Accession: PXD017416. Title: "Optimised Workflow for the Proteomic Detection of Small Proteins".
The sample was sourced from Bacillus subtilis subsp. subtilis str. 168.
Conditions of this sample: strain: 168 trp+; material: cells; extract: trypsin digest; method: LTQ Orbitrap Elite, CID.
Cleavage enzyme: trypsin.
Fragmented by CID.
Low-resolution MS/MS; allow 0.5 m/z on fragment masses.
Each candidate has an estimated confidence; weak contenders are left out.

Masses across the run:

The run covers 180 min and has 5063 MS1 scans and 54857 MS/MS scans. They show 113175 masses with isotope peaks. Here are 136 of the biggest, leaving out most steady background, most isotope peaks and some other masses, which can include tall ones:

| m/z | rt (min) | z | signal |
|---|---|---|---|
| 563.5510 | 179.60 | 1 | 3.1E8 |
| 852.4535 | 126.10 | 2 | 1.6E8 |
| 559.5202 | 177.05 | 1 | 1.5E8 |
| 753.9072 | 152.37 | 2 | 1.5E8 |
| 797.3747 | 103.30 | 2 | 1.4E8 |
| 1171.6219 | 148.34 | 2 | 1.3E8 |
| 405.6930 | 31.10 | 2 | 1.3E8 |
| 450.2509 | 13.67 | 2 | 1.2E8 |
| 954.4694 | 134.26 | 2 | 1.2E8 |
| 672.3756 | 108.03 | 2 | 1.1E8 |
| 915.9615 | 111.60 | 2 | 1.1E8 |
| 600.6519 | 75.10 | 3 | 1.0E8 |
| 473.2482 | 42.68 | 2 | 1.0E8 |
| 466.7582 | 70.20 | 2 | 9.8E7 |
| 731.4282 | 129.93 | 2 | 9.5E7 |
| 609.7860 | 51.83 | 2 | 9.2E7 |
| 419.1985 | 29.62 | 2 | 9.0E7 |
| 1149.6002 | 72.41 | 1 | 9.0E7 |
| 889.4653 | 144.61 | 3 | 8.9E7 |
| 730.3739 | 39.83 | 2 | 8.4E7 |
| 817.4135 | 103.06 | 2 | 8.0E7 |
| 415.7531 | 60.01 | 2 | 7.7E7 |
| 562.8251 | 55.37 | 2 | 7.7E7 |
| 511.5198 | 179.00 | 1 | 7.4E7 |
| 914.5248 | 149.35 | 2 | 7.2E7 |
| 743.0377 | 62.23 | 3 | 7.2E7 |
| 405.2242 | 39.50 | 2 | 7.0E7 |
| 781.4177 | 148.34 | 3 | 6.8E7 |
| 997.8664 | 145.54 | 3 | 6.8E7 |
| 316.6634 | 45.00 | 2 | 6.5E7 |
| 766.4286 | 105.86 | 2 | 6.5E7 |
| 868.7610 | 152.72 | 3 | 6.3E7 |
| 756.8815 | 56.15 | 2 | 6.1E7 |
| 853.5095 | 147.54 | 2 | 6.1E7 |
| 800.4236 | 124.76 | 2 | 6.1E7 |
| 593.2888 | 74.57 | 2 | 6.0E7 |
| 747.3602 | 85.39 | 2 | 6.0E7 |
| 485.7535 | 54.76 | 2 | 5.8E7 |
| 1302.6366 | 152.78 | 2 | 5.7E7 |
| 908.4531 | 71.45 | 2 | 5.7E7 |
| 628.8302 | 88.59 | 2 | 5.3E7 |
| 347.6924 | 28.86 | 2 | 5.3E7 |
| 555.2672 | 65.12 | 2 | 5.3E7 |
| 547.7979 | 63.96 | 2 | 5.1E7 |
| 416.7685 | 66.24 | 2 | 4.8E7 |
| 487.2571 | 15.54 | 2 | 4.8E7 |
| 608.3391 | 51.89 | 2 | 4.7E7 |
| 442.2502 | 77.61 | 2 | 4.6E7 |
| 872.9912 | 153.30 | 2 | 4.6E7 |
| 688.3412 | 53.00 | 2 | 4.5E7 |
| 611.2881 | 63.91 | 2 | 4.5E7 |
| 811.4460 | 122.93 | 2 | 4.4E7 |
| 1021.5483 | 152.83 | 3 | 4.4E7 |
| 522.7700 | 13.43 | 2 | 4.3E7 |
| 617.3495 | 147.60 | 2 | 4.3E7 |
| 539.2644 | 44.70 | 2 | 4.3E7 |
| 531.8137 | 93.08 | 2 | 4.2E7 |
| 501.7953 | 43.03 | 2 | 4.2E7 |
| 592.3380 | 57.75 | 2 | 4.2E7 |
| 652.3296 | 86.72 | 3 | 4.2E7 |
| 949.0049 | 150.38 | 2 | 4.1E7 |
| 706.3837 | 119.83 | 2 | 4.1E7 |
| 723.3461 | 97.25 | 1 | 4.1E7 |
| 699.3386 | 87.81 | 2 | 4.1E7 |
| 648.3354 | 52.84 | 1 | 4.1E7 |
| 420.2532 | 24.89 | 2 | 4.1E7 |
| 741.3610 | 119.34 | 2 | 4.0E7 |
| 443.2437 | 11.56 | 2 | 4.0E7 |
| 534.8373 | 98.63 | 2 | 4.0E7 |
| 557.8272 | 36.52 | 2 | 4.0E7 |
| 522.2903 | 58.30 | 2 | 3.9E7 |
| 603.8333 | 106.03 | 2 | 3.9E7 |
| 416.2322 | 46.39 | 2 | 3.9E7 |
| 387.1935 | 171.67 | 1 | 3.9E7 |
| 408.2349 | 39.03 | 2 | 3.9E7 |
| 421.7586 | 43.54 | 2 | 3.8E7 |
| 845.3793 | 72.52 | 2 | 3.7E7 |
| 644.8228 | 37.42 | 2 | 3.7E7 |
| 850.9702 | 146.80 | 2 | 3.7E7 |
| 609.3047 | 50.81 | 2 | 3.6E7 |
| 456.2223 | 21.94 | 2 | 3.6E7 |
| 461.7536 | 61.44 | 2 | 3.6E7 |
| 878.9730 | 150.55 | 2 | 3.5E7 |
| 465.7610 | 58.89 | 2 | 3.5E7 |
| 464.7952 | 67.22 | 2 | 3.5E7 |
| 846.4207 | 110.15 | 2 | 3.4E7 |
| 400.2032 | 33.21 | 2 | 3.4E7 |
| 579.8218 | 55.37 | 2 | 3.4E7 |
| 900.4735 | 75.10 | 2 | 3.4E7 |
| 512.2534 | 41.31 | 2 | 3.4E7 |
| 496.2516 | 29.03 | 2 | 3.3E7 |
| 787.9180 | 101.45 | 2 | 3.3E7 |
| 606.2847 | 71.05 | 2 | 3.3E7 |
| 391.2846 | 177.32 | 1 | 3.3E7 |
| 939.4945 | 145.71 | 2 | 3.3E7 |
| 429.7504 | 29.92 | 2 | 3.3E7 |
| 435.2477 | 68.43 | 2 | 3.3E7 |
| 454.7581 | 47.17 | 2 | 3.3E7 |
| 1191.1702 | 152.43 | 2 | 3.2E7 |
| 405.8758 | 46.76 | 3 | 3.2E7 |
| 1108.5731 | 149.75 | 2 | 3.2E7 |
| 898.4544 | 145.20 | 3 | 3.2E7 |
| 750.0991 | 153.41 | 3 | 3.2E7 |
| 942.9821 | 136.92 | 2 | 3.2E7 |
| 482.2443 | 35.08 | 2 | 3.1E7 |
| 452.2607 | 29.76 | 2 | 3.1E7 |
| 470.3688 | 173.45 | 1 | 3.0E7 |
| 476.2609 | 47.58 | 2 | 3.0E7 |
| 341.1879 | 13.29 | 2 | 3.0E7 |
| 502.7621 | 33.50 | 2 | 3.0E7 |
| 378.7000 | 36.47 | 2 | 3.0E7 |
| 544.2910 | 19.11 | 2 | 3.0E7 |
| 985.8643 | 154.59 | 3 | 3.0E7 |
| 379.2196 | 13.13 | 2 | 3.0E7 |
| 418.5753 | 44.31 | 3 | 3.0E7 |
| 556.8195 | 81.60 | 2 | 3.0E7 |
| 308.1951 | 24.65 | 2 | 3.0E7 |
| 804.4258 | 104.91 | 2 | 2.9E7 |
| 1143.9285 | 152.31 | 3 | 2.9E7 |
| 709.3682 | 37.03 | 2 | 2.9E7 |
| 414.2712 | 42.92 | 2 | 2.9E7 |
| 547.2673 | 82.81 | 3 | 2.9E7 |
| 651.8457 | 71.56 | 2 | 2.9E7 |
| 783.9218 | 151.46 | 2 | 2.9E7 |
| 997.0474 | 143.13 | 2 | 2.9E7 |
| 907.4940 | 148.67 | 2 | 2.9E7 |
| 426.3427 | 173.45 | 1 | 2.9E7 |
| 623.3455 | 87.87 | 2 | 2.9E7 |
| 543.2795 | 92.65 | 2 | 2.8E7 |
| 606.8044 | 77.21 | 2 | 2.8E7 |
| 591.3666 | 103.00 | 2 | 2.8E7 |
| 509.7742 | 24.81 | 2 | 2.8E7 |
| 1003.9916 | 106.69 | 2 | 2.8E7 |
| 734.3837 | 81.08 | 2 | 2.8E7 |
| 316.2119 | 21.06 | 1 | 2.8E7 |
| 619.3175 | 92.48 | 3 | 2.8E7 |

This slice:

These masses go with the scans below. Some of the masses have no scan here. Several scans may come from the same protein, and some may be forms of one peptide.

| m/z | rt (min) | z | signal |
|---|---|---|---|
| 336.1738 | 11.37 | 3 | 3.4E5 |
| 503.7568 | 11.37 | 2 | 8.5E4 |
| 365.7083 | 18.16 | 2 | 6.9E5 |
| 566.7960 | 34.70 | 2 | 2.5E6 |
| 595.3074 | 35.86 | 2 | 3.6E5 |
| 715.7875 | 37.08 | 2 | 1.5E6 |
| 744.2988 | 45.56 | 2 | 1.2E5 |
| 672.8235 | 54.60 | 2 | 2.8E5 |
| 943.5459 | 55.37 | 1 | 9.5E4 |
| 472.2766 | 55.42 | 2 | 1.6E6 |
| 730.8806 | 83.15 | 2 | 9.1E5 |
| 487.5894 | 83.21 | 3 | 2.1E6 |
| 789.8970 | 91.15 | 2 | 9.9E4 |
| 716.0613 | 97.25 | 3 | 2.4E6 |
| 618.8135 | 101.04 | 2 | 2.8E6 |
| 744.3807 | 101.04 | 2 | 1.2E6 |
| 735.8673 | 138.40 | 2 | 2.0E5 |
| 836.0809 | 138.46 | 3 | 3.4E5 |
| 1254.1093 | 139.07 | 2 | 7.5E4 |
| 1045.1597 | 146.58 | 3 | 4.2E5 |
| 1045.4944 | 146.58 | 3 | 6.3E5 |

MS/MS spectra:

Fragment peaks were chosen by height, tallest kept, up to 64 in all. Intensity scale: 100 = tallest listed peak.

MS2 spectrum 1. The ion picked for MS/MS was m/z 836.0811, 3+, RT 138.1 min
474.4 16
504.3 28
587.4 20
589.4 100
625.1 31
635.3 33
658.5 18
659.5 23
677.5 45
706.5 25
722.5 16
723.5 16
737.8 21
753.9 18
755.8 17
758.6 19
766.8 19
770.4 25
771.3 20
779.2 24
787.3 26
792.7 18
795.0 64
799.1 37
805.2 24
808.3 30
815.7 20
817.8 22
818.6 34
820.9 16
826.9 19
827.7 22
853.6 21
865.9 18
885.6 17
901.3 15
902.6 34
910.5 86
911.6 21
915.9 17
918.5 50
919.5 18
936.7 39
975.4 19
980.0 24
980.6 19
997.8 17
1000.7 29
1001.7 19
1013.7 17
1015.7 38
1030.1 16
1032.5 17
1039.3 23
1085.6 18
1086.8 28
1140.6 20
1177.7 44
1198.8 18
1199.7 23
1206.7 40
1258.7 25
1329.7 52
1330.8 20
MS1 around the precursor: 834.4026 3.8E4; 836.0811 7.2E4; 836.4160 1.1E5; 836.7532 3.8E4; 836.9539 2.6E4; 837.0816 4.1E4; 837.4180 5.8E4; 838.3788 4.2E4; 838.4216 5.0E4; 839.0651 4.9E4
Leading candidate: YDGLVEQIGGPEAPGIGFAMSIER [very strong]
Protein: Histidine--tRNA ligase (hisS, O32039)
Annotation: 504.3 is y4, 589.4 is y11^2, 625.1 is y12^2, 635.3 is y5, 677.5 is b6, 706.5 is y6, 795.0 is y16^2, 799.1 is b16^2, 818.6 is b17-18^2, 827.7 is b17^2, 853.6 is y7, 901.3 is b18^2, 910.5 is y8, 911.6 is y8 isotope, 915.9 is y18^2, 918.5 is b8, 919.5 is b8 isotope, 936.7 is b19^2, 980.0 is y19^2, 1032.5 is b10, 1177.7 is y11, 1258.7 is b12, 1329.7 is b13, 1330.8 is b13 isotope

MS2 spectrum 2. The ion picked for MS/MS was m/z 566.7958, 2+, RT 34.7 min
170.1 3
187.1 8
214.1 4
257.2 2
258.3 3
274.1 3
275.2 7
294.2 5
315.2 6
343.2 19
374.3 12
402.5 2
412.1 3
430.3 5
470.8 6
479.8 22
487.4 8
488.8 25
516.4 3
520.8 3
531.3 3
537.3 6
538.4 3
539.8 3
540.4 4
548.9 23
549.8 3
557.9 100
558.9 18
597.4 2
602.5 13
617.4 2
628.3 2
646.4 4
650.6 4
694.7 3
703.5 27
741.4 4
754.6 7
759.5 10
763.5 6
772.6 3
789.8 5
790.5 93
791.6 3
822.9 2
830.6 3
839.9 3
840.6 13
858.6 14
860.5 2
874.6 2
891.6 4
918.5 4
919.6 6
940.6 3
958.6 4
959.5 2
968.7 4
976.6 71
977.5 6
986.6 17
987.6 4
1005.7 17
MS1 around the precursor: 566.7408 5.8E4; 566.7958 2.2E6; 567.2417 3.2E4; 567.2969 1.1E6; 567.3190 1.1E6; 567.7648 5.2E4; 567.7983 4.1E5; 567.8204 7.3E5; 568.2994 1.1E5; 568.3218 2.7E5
Leading candidate: GVGESTDIVQK [very strong]
Protein: Histidine--tRNA ligase (hisS, O32039)
Annotation: 258.3 is y2-17, 275.2 is y2, 315.2 is a4, 343.2 is b4, 374.3 is y3, 430.3 is b5, 479.8 is y9-18^2, 487.4 is y4, 488.8 is y9^2, 531.3 is b6, 557.9 is prec-18^2, 602.5 is y5, 628.3 is b7-18, 646.4 is b7, 703.5 is y6, 741.4 is b8-18, 759.5 is b8, 772.6 is y7-18, 790.5 is y7, 791.6 is y7 isotope, 840.6 is b9-18, 858.6 is b9, 919.6 is y8, 976.6 is y9, 977.5 is y9 isotope, 986.6 is b10, 987.6 is b10 isotope

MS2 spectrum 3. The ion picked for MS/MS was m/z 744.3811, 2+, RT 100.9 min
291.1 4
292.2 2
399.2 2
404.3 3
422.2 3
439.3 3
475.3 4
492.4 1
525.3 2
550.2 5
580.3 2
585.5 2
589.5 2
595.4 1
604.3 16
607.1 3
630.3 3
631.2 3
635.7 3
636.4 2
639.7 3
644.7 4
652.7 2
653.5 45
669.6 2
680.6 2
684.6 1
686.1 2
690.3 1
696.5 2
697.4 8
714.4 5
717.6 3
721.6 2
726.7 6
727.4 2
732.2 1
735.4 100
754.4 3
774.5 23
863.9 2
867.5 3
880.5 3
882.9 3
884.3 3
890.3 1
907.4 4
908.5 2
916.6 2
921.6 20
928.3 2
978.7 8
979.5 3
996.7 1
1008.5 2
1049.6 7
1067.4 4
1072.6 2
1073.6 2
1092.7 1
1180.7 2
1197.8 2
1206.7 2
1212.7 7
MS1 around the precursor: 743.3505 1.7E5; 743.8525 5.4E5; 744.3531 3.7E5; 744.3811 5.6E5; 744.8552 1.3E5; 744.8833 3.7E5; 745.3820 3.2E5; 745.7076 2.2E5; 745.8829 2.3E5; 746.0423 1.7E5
Leading candidate: QFYQFGIEAIGSK [very strong]
Protein: Histidine--tRNA ligase (hisS, O32039)
Annotation: 291.1 is y3, 404.3 is y4, 422.2 is b3-17, 439.3 is b3, 475.3 is y5, 550.2 is b4-17, 604.3 is y6, 607.1 is y11^2, 697.4 is b5-17, 714.4 is b5, 717.6 is y7, 735.4 is prec-18^2, 754.4 is b6-17, 774.5 is y8, 867.5 is b7-17, 921.6 is y9, 1049.6 is y10, 1180.7 is b10-17, 1197.8 is b10, 1212.7 is y11

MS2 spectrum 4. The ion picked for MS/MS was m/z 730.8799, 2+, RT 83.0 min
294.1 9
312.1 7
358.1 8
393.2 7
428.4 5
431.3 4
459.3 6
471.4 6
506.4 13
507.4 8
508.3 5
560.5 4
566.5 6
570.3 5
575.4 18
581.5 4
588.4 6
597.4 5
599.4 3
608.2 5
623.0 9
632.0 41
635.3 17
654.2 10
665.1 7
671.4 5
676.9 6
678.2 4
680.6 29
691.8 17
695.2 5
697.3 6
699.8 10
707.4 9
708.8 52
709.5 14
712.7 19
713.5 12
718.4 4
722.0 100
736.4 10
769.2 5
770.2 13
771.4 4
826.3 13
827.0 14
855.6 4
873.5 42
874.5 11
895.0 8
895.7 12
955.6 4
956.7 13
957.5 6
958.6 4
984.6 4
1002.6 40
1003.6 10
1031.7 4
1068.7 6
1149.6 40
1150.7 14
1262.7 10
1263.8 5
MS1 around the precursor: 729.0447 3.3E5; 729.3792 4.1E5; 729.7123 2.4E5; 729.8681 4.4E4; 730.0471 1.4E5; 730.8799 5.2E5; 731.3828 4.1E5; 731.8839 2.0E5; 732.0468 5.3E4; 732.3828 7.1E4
Leading candidate: TPIFEHTELFAR [very strong]
Protein: Histidine--tRNA ligase (hisS, O32039)
Annotation: 294.1 is b3-18, 312.1 is b3, 393.2 is y3, 431.3 is a4, 459.3 is b4, 506.4 is y4, 560.5 is a5, 570.3 is b5-18, 575.4 is y9^2, 588.4 is b5, 623.0 is y10-18^2, 632.0 is y10^2, 635.3 is y5, 680.6 is y11^2, 707.4 is b6-18, 718.4 is y6-18, 722.0 is prec-18^2, 736.4 is y6, 855.6 is y7-18, 873.5 is y7, 874.5 is y7 isotope, 955.6 is b8, 984.6 is y8-18, 1002.6 is y8, 1003.6 is y8 isotope, 1068.7 is b9, 1149.6 is y9, 1150.7 is y9 isotope, 1262.7 is y10, 1263.8 is y10 isotope

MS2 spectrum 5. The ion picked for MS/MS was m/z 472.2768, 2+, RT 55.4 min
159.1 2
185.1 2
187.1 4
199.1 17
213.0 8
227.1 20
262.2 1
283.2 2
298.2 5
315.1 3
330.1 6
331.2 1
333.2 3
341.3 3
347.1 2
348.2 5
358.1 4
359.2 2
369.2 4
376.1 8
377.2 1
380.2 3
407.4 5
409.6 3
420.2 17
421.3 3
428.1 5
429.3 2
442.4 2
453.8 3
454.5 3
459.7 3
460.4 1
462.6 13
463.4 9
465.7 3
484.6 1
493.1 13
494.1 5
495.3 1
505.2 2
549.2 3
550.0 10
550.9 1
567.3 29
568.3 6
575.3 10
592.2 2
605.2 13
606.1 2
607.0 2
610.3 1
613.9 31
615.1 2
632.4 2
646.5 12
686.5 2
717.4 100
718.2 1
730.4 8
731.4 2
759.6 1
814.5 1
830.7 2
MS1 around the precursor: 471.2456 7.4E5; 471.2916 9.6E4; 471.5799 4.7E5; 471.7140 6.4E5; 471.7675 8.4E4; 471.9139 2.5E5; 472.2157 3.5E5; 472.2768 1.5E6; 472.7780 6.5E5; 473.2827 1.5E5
Leading candidate: LLAAIDAEK [very strong]
Protein: Histidine--tRNA ligase (hisS, O32039)
Annotation: 199.1 is a2, 227.1 is b2, 298.2 is b3, 330.1 is y3-17, 341.3 is a4, 347.1 is y3, 369.2 is b4, 575.3 is y5, 646.5 is y6, 717.4 is y7, 718.2 is y7 isotope

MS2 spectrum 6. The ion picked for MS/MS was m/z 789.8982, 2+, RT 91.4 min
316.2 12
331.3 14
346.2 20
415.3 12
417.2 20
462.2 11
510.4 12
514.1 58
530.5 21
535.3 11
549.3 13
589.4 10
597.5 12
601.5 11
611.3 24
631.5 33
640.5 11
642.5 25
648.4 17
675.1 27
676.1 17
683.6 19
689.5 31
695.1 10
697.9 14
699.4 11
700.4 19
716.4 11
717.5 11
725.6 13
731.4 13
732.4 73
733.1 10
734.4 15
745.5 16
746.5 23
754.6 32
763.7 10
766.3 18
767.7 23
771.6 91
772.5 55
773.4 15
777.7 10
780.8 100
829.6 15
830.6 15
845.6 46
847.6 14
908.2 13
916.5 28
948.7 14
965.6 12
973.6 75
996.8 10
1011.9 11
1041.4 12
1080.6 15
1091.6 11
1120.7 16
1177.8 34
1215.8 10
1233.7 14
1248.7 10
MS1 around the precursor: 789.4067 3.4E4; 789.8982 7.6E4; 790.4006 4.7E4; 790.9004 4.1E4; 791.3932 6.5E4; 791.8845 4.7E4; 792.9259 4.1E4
Leading candidate: SNAEGFGAITTLAGGGR [very strong]
Protein: Histidine--tRNA ligase (hisS, O32039)
Annotation: 346.2 is y4, 417.2 is y5, 530.5 is y6, 589.4 is b6-17 or y13^2, 631.5 is y7, 689.5 is y15^2, 716.4 is b8-18, 717.5 is b8-17, 732.4 is y8, 734.4 is b8, 746.5 is y16^2, 780.8 is prec-18^2, 845.6 is y9, 847.6 is b9, 916.5 is y10, 948.7 is b10, 973.6 is y11, 1120.7 is y12, 1177.8 is y13, 1215.8 is b13-18, 1233.7 is b13

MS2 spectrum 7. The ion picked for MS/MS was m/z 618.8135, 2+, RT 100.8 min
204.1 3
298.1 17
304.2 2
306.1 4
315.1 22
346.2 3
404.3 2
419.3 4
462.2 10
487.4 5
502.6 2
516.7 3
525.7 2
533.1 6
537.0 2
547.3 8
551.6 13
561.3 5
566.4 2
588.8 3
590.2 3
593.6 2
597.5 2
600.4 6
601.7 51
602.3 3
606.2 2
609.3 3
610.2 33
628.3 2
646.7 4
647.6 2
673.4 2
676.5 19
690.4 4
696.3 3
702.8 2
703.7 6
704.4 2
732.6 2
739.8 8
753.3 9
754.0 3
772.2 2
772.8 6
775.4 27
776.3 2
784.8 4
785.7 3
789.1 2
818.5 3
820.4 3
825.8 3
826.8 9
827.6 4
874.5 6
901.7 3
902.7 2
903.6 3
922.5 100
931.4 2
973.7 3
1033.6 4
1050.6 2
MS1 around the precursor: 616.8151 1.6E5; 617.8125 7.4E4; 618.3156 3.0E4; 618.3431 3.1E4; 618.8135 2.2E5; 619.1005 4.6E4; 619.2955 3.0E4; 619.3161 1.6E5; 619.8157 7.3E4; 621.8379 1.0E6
Leading candidate: WQFVEQIMR [very strong]
Protein: Histidine--tRNA ligase (hisS, O32039)
Annotation: 298.1 is b2-17, 306.1 is y2, 315.1 is b2, 419.3 is y3, 462.2 is b3, 547.3 is y4, 561.3 is b4, 610.2 is prec-18^2, 673.4 is b5-17, 676.5 is y5, 690.4 is b5, 775.4 is y6, 776.3 is y6 isotope, 818.5 is b6, 922.5 is y7, 931.4 is b7, 1033.6 is y8-17, 1050.6 is y8

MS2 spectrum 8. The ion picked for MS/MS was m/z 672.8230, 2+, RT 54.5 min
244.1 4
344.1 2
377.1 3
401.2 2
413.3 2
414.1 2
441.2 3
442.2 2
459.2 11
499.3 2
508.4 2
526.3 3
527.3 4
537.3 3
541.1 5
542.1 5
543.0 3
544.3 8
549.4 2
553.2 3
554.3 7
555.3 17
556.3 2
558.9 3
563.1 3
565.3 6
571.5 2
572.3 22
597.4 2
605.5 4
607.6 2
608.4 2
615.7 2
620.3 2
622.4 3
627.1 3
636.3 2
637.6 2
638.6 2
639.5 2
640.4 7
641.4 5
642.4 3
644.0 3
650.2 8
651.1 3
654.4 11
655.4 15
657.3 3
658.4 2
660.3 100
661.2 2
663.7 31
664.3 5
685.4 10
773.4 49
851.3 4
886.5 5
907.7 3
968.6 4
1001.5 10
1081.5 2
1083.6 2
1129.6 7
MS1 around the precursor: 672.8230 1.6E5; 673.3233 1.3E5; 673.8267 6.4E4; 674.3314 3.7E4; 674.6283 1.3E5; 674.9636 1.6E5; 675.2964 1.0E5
Leading candidate: [Carbamidomethyl]-GTQDILPGESDR [moderate]
Protein: Histidine--tRNA ligase (hisS, O32039), if the peptide is right
Annotation: 377.1 is y3, 441.2 is b4-18, 459.2 is b4, 544.3 is a5, 554.3 is b5-18, 555.3 is b5-17, 556.3 is b5-17 isotope, 563.1 is y5, 565.3 is y10^2, 572.3 is b5, 660.3 is y6, 661.2 is y6 isotope, 663.7 is prec-18^2, 685.4 is b6, 773.4 is y7, 886.5 is y8, 968.6 is b9, 1001.5 is y9, 1129.6 is y10

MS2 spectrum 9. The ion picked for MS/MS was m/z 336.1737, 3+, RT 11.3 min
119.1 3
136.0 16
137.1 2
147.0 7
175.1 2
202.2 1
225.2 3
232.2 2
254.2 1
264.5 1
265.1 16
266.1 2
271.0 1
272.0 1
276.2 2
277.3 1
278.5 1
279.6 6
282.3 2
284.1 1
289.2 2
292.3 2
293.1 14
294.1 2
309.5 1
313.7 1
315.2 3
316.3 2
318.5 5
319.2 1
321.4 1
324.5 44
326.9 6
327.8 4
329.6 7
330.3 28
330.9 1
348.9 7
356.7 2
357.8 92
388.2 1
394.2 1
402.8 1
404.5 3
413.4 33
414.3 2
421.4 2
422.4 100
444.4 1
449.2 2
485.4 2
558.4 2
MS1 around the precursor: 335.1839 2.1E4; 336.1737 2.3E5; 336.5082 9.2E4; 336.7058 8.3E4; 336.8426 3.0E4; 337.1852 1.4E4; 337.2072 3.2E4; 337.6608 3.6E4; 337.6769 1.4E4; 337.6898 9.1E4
Leading candidate: YERPQTGR [very strong]
Protein: Histidine--tRNA ligase (hisS, O32039)
Annotation: 136.0 is imm Y, 225.2 is b3^2, 279.6 is y5^2, 293.1 is b2, 315.2 is y3-18, 330.3 is prec-18^3, 357.8 is y6^2, 413.4 is y7-18^2, 422.4 is y7^2, 449.2 is b3

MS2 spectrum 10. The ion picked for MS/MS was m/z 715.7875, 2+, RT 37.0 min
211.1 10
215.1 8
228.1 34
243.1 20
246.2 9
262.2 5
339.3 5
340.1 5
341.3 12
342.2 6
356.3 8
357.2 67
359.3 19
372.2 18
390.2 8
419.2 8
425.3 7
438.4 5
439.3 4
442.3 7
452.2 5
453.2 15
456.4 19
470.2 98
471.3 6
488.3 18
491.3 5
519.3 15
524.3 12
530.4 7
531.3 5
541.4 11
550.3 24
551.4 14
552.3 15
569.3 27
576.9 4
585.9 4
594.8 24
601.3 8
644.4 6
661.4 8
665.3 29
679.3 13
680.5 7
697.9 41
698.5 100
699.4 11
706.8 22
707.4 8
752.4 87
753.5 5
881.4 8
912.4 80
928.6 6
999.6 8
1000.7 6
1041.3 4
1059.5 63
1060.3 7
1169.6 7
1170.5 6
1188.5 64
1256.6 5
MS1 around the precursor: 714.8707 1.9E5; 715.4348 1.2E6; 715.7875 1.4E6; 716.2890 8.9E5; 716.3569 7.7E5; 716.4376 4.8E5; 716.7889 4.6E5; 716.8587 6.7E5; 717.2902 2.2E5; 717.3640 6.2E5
Leading candidate: IEEFC[Carbamidomethyl]SDC[Carbamidomethyl]QSR [very strong]
Protein: Histidine--tRNA ligase (hisS, O32039)
Annotation: 215.1 is a2, 243.1 is b2, 262.2 is y2, 372.2 is b3, 390.2 is y3, 491.3 is a4, 519.3 is b4, 530.4 is y8^2, 550.3 is y4, 594.8 is y9^2, 661.4 is b5-18, 665.3 is y5, 679.3 is b5, 680.5 is b5 isotope, 706.8 is prec-18^2, 752.4 is y6, 753.5 is y6 isotope, 881.4 is b7, 912.4 is y7, 1059.5 is y8, 1060.3 is y8 isotope, 1169.6 is b9, 1188.5 is y9, 1256.6 is b10

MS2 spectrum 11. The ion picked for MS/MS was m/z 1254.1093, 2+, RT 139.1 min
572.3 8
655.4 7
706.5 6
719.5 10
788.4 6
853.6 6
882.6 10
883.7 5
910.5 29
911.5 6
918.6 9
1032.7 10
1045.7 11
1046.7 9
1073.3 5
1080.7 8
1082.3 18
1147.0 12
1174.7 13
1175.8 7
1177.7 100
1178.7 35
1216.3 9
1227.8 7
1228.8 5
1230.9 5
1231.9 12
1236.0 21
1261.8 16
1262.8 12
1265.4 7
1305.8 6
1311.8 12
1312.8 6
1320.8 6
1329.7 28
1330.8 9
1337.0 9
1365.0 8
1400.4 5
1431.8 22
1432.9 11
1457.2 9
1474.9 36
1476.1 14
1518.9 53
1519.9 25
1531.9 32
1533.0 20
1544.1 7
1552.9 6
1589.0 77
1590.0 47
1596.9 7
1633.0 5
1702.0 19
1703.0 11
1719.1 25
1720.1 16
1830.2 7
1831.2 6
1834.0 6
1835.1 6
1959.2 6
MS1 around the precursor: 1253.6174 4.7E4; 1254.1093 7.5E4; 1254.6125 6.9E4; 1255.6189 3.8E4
Leading candidate: YDGLVEQIGGPEAPGIGFAMSIER isolated at M+1 [strong]
Protein: Histidine--tRNA ligase (hisS, O32039)
Annotation: 706.5 is y6, 788.4 is b7-17, 853.6 is y7, 910.5 is y8, 911.5 is y8 isotope, 918.6 is b8, 1032.7 is b10, 1080.7 is y10, 1177.7 is y11, 1178.7 is y11 isotope, 1230.9 is y12-18, 1311.8 is b13-18, 1329.7 is b13, 1330.8 is b13 isotope, 1474.9 is y14, 1476.1 is y14 isotope, 1531.9 is y15, 1533.0 is y15 isotope, 1589.0 is y16, 1590.0 is y16 isotope, 1596.9 is b16, 1702.0 is y17, 1703.0 is y17 isotope, 1959.2 is y19

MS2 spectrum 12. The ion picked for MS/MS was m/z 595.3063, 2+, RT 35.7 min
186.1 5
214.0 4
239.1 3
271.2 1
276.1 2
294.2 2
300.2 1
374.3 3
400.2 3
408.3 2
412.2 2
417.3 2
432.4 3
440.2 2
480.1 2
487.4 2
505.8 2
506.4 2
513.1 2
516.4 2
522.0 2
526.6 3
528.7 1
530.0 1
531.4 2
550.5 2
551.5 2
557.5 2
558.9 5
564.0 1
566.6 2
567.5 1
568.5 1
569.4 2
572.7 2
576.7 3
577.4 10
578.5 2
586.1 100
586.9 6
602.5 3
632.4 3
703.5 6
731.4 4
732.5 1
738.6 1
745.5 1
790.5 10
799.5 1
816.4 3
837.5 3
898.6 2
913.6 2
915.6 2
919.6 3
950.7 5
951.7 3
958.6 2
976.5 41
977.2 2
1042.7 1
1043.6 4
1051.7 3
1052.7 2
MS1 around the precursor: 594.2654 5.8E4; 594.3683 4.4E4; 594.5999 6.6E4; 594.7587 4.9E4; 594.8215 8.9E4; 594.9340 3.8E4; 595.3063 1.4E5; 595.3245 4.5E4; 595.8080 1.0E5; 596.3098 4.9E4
Leading candidate: [Carbamidomethyl]-GVGESTDIVQK [very weak]
Protein: Histidine--tRNA ligase (hisS, O32039), if the peptide is right
Annotation: 374.3 is y3, 400.2 is b4, 487.4 is y4, 586.1 is prec-18^2, 602.5 is y5, 790.5 is y7, 816.4 is b8, 915.6 is b9, 919.6 is y8, 976.5 is y9, 1043.6 is b10

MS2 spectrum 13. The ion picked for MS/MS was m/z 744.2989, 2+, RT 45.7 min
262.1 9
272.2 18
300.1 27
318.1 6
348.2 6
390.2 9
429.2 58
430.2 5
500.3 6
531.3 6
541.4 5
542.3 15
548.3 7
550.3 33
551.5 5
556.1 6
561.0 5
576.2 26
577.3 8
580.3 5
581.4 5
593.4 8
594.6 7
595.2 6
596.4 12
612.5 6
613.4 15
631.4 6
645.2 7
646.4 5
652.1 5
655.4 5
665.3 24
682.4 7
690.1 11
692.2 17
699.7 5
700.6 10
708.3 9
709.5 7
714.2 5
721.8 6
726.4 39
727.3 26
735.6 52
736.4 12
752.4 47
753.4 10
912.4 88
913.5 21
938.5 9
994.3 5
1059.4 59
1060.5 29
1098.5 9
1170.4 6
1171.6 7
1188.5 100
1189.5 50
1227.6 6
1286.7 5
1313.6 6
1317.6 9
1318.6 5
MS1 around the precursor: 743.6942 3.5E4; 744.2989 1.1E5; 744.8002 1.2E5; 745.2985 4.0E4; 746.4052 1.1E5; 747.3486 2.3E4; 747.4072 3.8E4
Against scan 10, the neutral mass is about 57.02 Da heavier. Recurring here: scan 10's y2, y3, y4, y5, y6, y7, y8 and y9. Shifted by that mass: that scan's b2 to 300.1, b3 to 429.2, b4 to 576.2, b7 to 938.5, b10 to 1313.6.
Leading candidate: [Carbamidomethyl]-IEEFC[Carbamidomethyl]SDC[Carbamidomethyl]QSR [strong]
Protein: Histidine--tRNA ligase (hisS, O32039)
Annotation: 262.1 is y2, 272.2 is a2, 300.1 is b2, 390.2 is y3, 429.2 is b3, 430.2 is b3 isotope, 548.3 is a4, 550.3 is y4, 576.2 is b4, 577.3 is b4 isotope, 665.3 is y5, 708.3 is a5, 735.6 is prec-18^2, 752.4 is y6, 753.4 is y6 isotope, 912.4 is y7, 913.5 is y7 isotope, 938.5 is b7, 1059.4 is y8, 1060.5 is y8 isotope, 1098.5 is b8, 1170.4 is y9-18, 1188.5 is y9, 1189.5 is y9 isotope, 1313.6 is b10, 1317.6 is y10, 1318.6 is y10 isotope

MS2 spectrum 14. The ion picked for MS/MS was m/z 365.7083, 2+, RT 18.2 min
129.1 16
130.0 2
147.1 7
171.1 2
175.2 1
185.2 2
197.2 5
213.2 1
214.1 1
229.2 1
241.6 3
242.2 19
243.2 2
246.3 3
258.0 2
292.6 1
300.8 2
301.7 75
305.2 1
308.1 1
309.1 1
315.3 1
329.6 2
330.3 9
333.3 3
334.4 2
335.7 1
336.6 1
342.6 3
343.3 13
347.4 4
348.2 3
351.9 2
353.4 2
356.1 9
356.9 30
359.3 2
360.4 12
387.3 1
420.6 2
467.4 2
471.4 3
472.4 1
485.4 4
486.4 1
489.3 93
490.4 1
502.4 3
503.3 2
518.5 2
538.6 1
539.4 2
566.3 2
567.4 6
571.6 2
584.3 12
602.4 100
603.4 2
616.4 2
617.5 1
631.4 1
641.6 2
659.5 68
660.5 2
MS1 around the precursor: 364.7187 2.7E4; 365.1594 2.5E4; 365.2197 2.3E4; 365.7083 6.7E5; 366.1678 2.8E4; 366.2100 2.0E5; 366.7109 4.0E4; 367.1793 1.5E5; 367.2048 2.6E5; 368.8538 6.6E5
Leading candidate: AGLENVK [very strong]
Protein: Histidine--tRNA ligase (hisS, O32039)
Annotation: 129.1 is b2, 147.1 is y1, 242.2 is b3, 246.3 is y2, 301.7 is y5^2, 330.3 is y6^2, 343.3 is y3-17 or a4, 356.9 is prec-18^2, 360.4 is y3, 471.4 is y4-18, 472.4 is y4-18 isotope, 485.4 is b5, 486.4 is b5 isotope, 489.3 is y4, 490.4 is y4 isotope, 567.4 is b6-17, 584.3 is b6, 602.4 is y5, 603.4 is y5 isotope, 659.5 is y6, 660.5 is y6 isotope

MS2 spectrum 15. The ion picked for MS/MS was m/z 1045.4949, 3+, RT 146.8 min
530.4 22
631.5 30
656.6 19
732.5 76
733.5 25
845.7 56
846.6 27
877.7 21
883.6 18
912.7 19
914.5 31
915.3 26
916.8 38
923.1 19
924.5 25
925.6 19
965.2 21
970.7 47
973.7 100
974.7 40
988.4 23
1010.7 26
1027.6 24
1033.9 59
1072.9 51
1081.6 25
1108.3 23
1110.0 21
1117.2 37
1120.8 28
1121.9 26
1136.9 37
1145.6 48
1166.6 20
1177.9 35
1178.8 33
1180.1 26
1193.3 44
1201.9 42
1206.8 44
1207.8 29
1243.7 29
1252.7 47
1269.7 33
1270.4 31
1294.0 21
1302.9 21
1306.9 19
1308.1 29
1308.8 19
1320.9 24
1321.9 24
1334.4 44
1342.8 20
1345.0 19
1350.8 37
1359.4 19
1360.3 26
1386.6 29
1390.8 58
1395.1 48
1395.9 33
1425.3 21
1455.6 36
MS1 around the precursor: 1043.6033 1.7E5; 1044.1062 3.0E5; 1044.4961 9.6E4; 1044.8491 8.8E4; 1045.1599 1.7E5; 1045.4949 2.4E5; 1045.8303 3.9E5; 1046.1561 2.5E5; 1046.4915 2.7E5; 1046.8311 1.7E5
Leading candidate: GLDYYNHTAFEIMSN[Deamidated]AEGFGAITTLAGGGR [weak]; or GLDYYN[Deamidated]HTAFEIMSNAEGFGAITTLAGGGR [very weak]
The peaks do not settle the modification site.
Protein: Histidine--tRNA ligase (hisS, O32039), if the peptide is right
Annotation (first sequence): 530.4 is y6, 631.5 is y7, 656.6 is b11^2, 732.5 is y8, 733.5 is y8 isotope, 845.7 is y9, 846.6 is y9 isotope, 912.7 is y19^2, 916.8 is y10, 970.7 is b17-18^2, 973.7 is y11, 974.7 is y11 isotope, 1081.6 is b19^2, 1110.0 is b20^2, 1120.8 is y12, 1136.9 is y23^2, 1145.6 is b21^2, 1177.9 is y13, 1243.7 is b23-18^2, 1252.7 is b23^2, 1306.9 is y14, 1395.1 is b26^2, 1425.3 is y27^2

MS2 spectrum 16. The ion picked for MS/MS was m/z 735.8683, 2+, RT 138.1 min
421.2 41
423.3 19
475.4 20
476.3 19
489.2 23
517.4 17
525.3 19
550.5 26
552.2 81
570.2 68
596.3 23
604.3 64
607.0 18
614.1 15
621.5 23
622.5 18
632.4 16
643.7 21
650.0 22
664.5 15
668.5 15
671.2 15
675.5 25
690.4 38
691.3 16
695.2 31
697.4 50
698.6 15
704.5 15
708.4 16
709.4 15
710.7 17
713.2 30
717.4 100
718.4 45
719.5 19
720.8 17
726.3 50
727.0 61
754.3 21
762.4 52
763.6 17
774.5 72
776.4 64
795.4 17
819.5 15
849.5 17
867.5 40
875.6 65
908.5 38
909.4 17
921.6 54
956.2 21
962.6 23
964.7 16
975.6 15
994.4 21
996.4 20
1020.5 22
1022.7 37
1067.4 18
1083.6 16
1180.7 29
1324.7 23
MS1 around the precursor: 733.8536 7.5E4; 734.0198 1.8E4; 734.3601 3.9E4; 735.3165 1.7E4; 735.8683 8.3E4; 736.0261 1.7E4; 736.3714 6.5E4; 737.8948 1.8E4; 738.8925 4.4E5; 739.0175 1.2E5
Compared with scan 3, the neutral mass is about 17.03 Da lighter. The peaks in common include that scan's y5, y6, y7, y8, y9 and y11^2. Moved by the same mass: scan 3's b5 to 697.4, b10 to 1180.7.
Leading candidate: [Gln->pyro-Glu]-QFYQFGIEAIGSK [very strong]
Protein: Histidine--tRNA ligase (hisS, O32039)
Annotation: 475.4 is y5, 604.3 is y6, 607.0 is y11^2, 697.4 is b5, 717.4 is y7, 718.4 is y7 isotope, 727.0 is prec-18^2, 754.3 is b6, 774.5 is y8, 849.5 is b7-18, 867.5 is b7, 921.6 is y9, 996.4 is b8, 1067.4 is b9, 1180.7 is b10, 1324.7 is b12

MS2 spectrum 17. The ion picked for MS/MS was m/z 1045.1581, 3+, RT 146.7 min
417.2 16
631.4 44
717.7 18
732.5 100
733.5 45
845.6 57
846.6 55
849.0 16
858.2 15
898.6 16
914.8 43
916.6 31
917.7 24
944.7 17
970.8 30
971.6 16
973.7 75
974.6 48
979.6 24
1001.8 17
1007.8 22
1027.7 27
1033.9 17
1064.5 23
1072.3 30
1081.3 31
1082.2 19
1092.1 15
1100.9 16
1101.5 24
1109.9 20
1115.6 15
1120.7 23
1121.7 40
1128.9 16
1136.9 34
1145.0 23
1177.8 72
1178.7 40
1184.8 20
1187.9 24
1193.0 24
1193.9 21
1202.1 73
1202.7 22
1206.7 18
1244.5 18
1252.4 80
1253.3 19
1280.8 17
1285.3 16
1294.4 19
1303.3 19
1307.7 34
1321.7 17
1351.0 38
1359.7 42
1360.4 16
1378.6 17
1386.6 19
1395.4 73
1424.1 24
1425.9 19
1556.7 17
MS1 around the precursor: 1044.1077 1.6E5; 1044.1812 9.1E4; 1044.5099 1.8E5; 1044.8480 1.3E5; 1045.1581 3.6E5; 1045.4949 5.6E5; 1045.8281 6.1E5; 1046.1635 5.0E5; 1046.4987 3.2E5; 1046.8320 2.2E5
Against scan 6, the neutral mass is about 1554.67 Da heavier. Shared peaks include that scan's y5, y7, y8, y9, y10, y11, y12 and y13.
Leading candidate: GLDYYNHTAFEIMSNAEGFGAITTLAGGGR [strong]
Protein: Histidine--tRNA ligase (hisS, O32039)
Annotation: 417.2 is y5, 631.4 is y7, 732.5 is y8, 733.5 is y8 isotope, 845.6 is y9, 898.6 is y10-18, 914.8 is b16^2, 916.6 is y10, 973.7 is y11, 974.6 is y11 isotope, 1007.8 is b18^2, 1081.3 is b19^2, 1109.9 is b20^2, 1120.7 is y12, 1145.0 is b21^2, 1177.8 is y13, 1178.7 is y13 isotope, 1252.4 is b23^2

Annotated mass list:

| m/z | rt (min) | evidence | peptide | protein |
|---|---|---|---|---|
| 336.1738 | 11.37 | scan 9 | YERPQTGR | hisS |
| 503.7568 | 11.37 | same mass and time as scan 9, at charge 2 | YERPQTGR | hisS |
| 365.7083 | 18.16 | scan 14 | AGLENVK | hisS |
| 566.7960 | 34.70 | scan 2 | GVGESTDIVQK | hisS |
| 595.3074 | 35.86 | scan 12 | [Carbamidomethyl]-GVGESTDIVQK (only a guess) | hisS, if the peptide is right |
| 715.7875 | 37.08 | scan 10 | IEEFC[Carbamidomethyl]SDC[Carbamidomethyl]QSR | hisS |
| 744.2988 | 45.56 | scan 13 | [Carbamidomethyl]-IEEFC[Carbamidomethyl]SDC[Carbamidomethyl]QSR | hisS |
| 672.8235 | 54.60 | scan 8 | [Carbamidomethyl]-GTQDILPGESDR (uncertain) | hisS, if the peptide is right |
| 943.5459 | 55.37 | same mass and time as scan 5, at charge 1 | LLAAIDAEK | hisS |
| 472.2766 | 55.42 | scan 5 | LLAAIDAEK | hisS |
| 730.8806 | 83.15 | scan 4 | TPIFEHTELFAR | hisS |
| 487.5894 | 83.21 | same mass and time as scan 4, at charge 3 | TPIFEHTELFAR | hisS |
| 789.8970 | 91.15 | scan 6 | SNAEGFGAITTLAGGGR | hisS |
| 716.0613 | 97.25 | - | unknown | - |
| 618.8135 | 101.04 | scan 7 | WQFVEQIMR | hisS |
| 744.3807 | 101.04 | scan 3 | QFYQFGIEAIGSK | hisS |
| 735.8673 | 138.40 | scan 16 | [Gln->pyro-Glu]-QFYQFGIEAIGSK | hisS |
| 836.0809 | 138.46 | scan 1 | YDGLVEQIGGPEAPGIGFAMSIER | hisS |
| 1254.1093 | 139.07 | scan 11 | YDGLVEQIGGPEAPGIGFAMSIER isolated at M+1 | hisS |
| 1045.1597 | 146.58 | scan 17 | GLDYYNHTAFEIMSNAEGFGAITTLAGGGR | hisS |
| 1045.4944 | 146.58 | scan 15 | GLDYYNHTAFEIMSN[Deamidated]AEGFGAITTLAGGGR (only a guess) | hisS, if the peptide is right |

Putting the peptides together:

- Scans 1, 2, 3, 4, 5, 6, 7, 9, 10, 11, 13, 14, 16 and 17: 11 peptides of Histidine--tRNA ligase (hisS, O32039). These scans cover residues 20-28, 41-63, 114-121, 124-136, 155-161, 188-198 and 259-321 of its 424 residues. Scans 8, 12 and 15 may belong here too.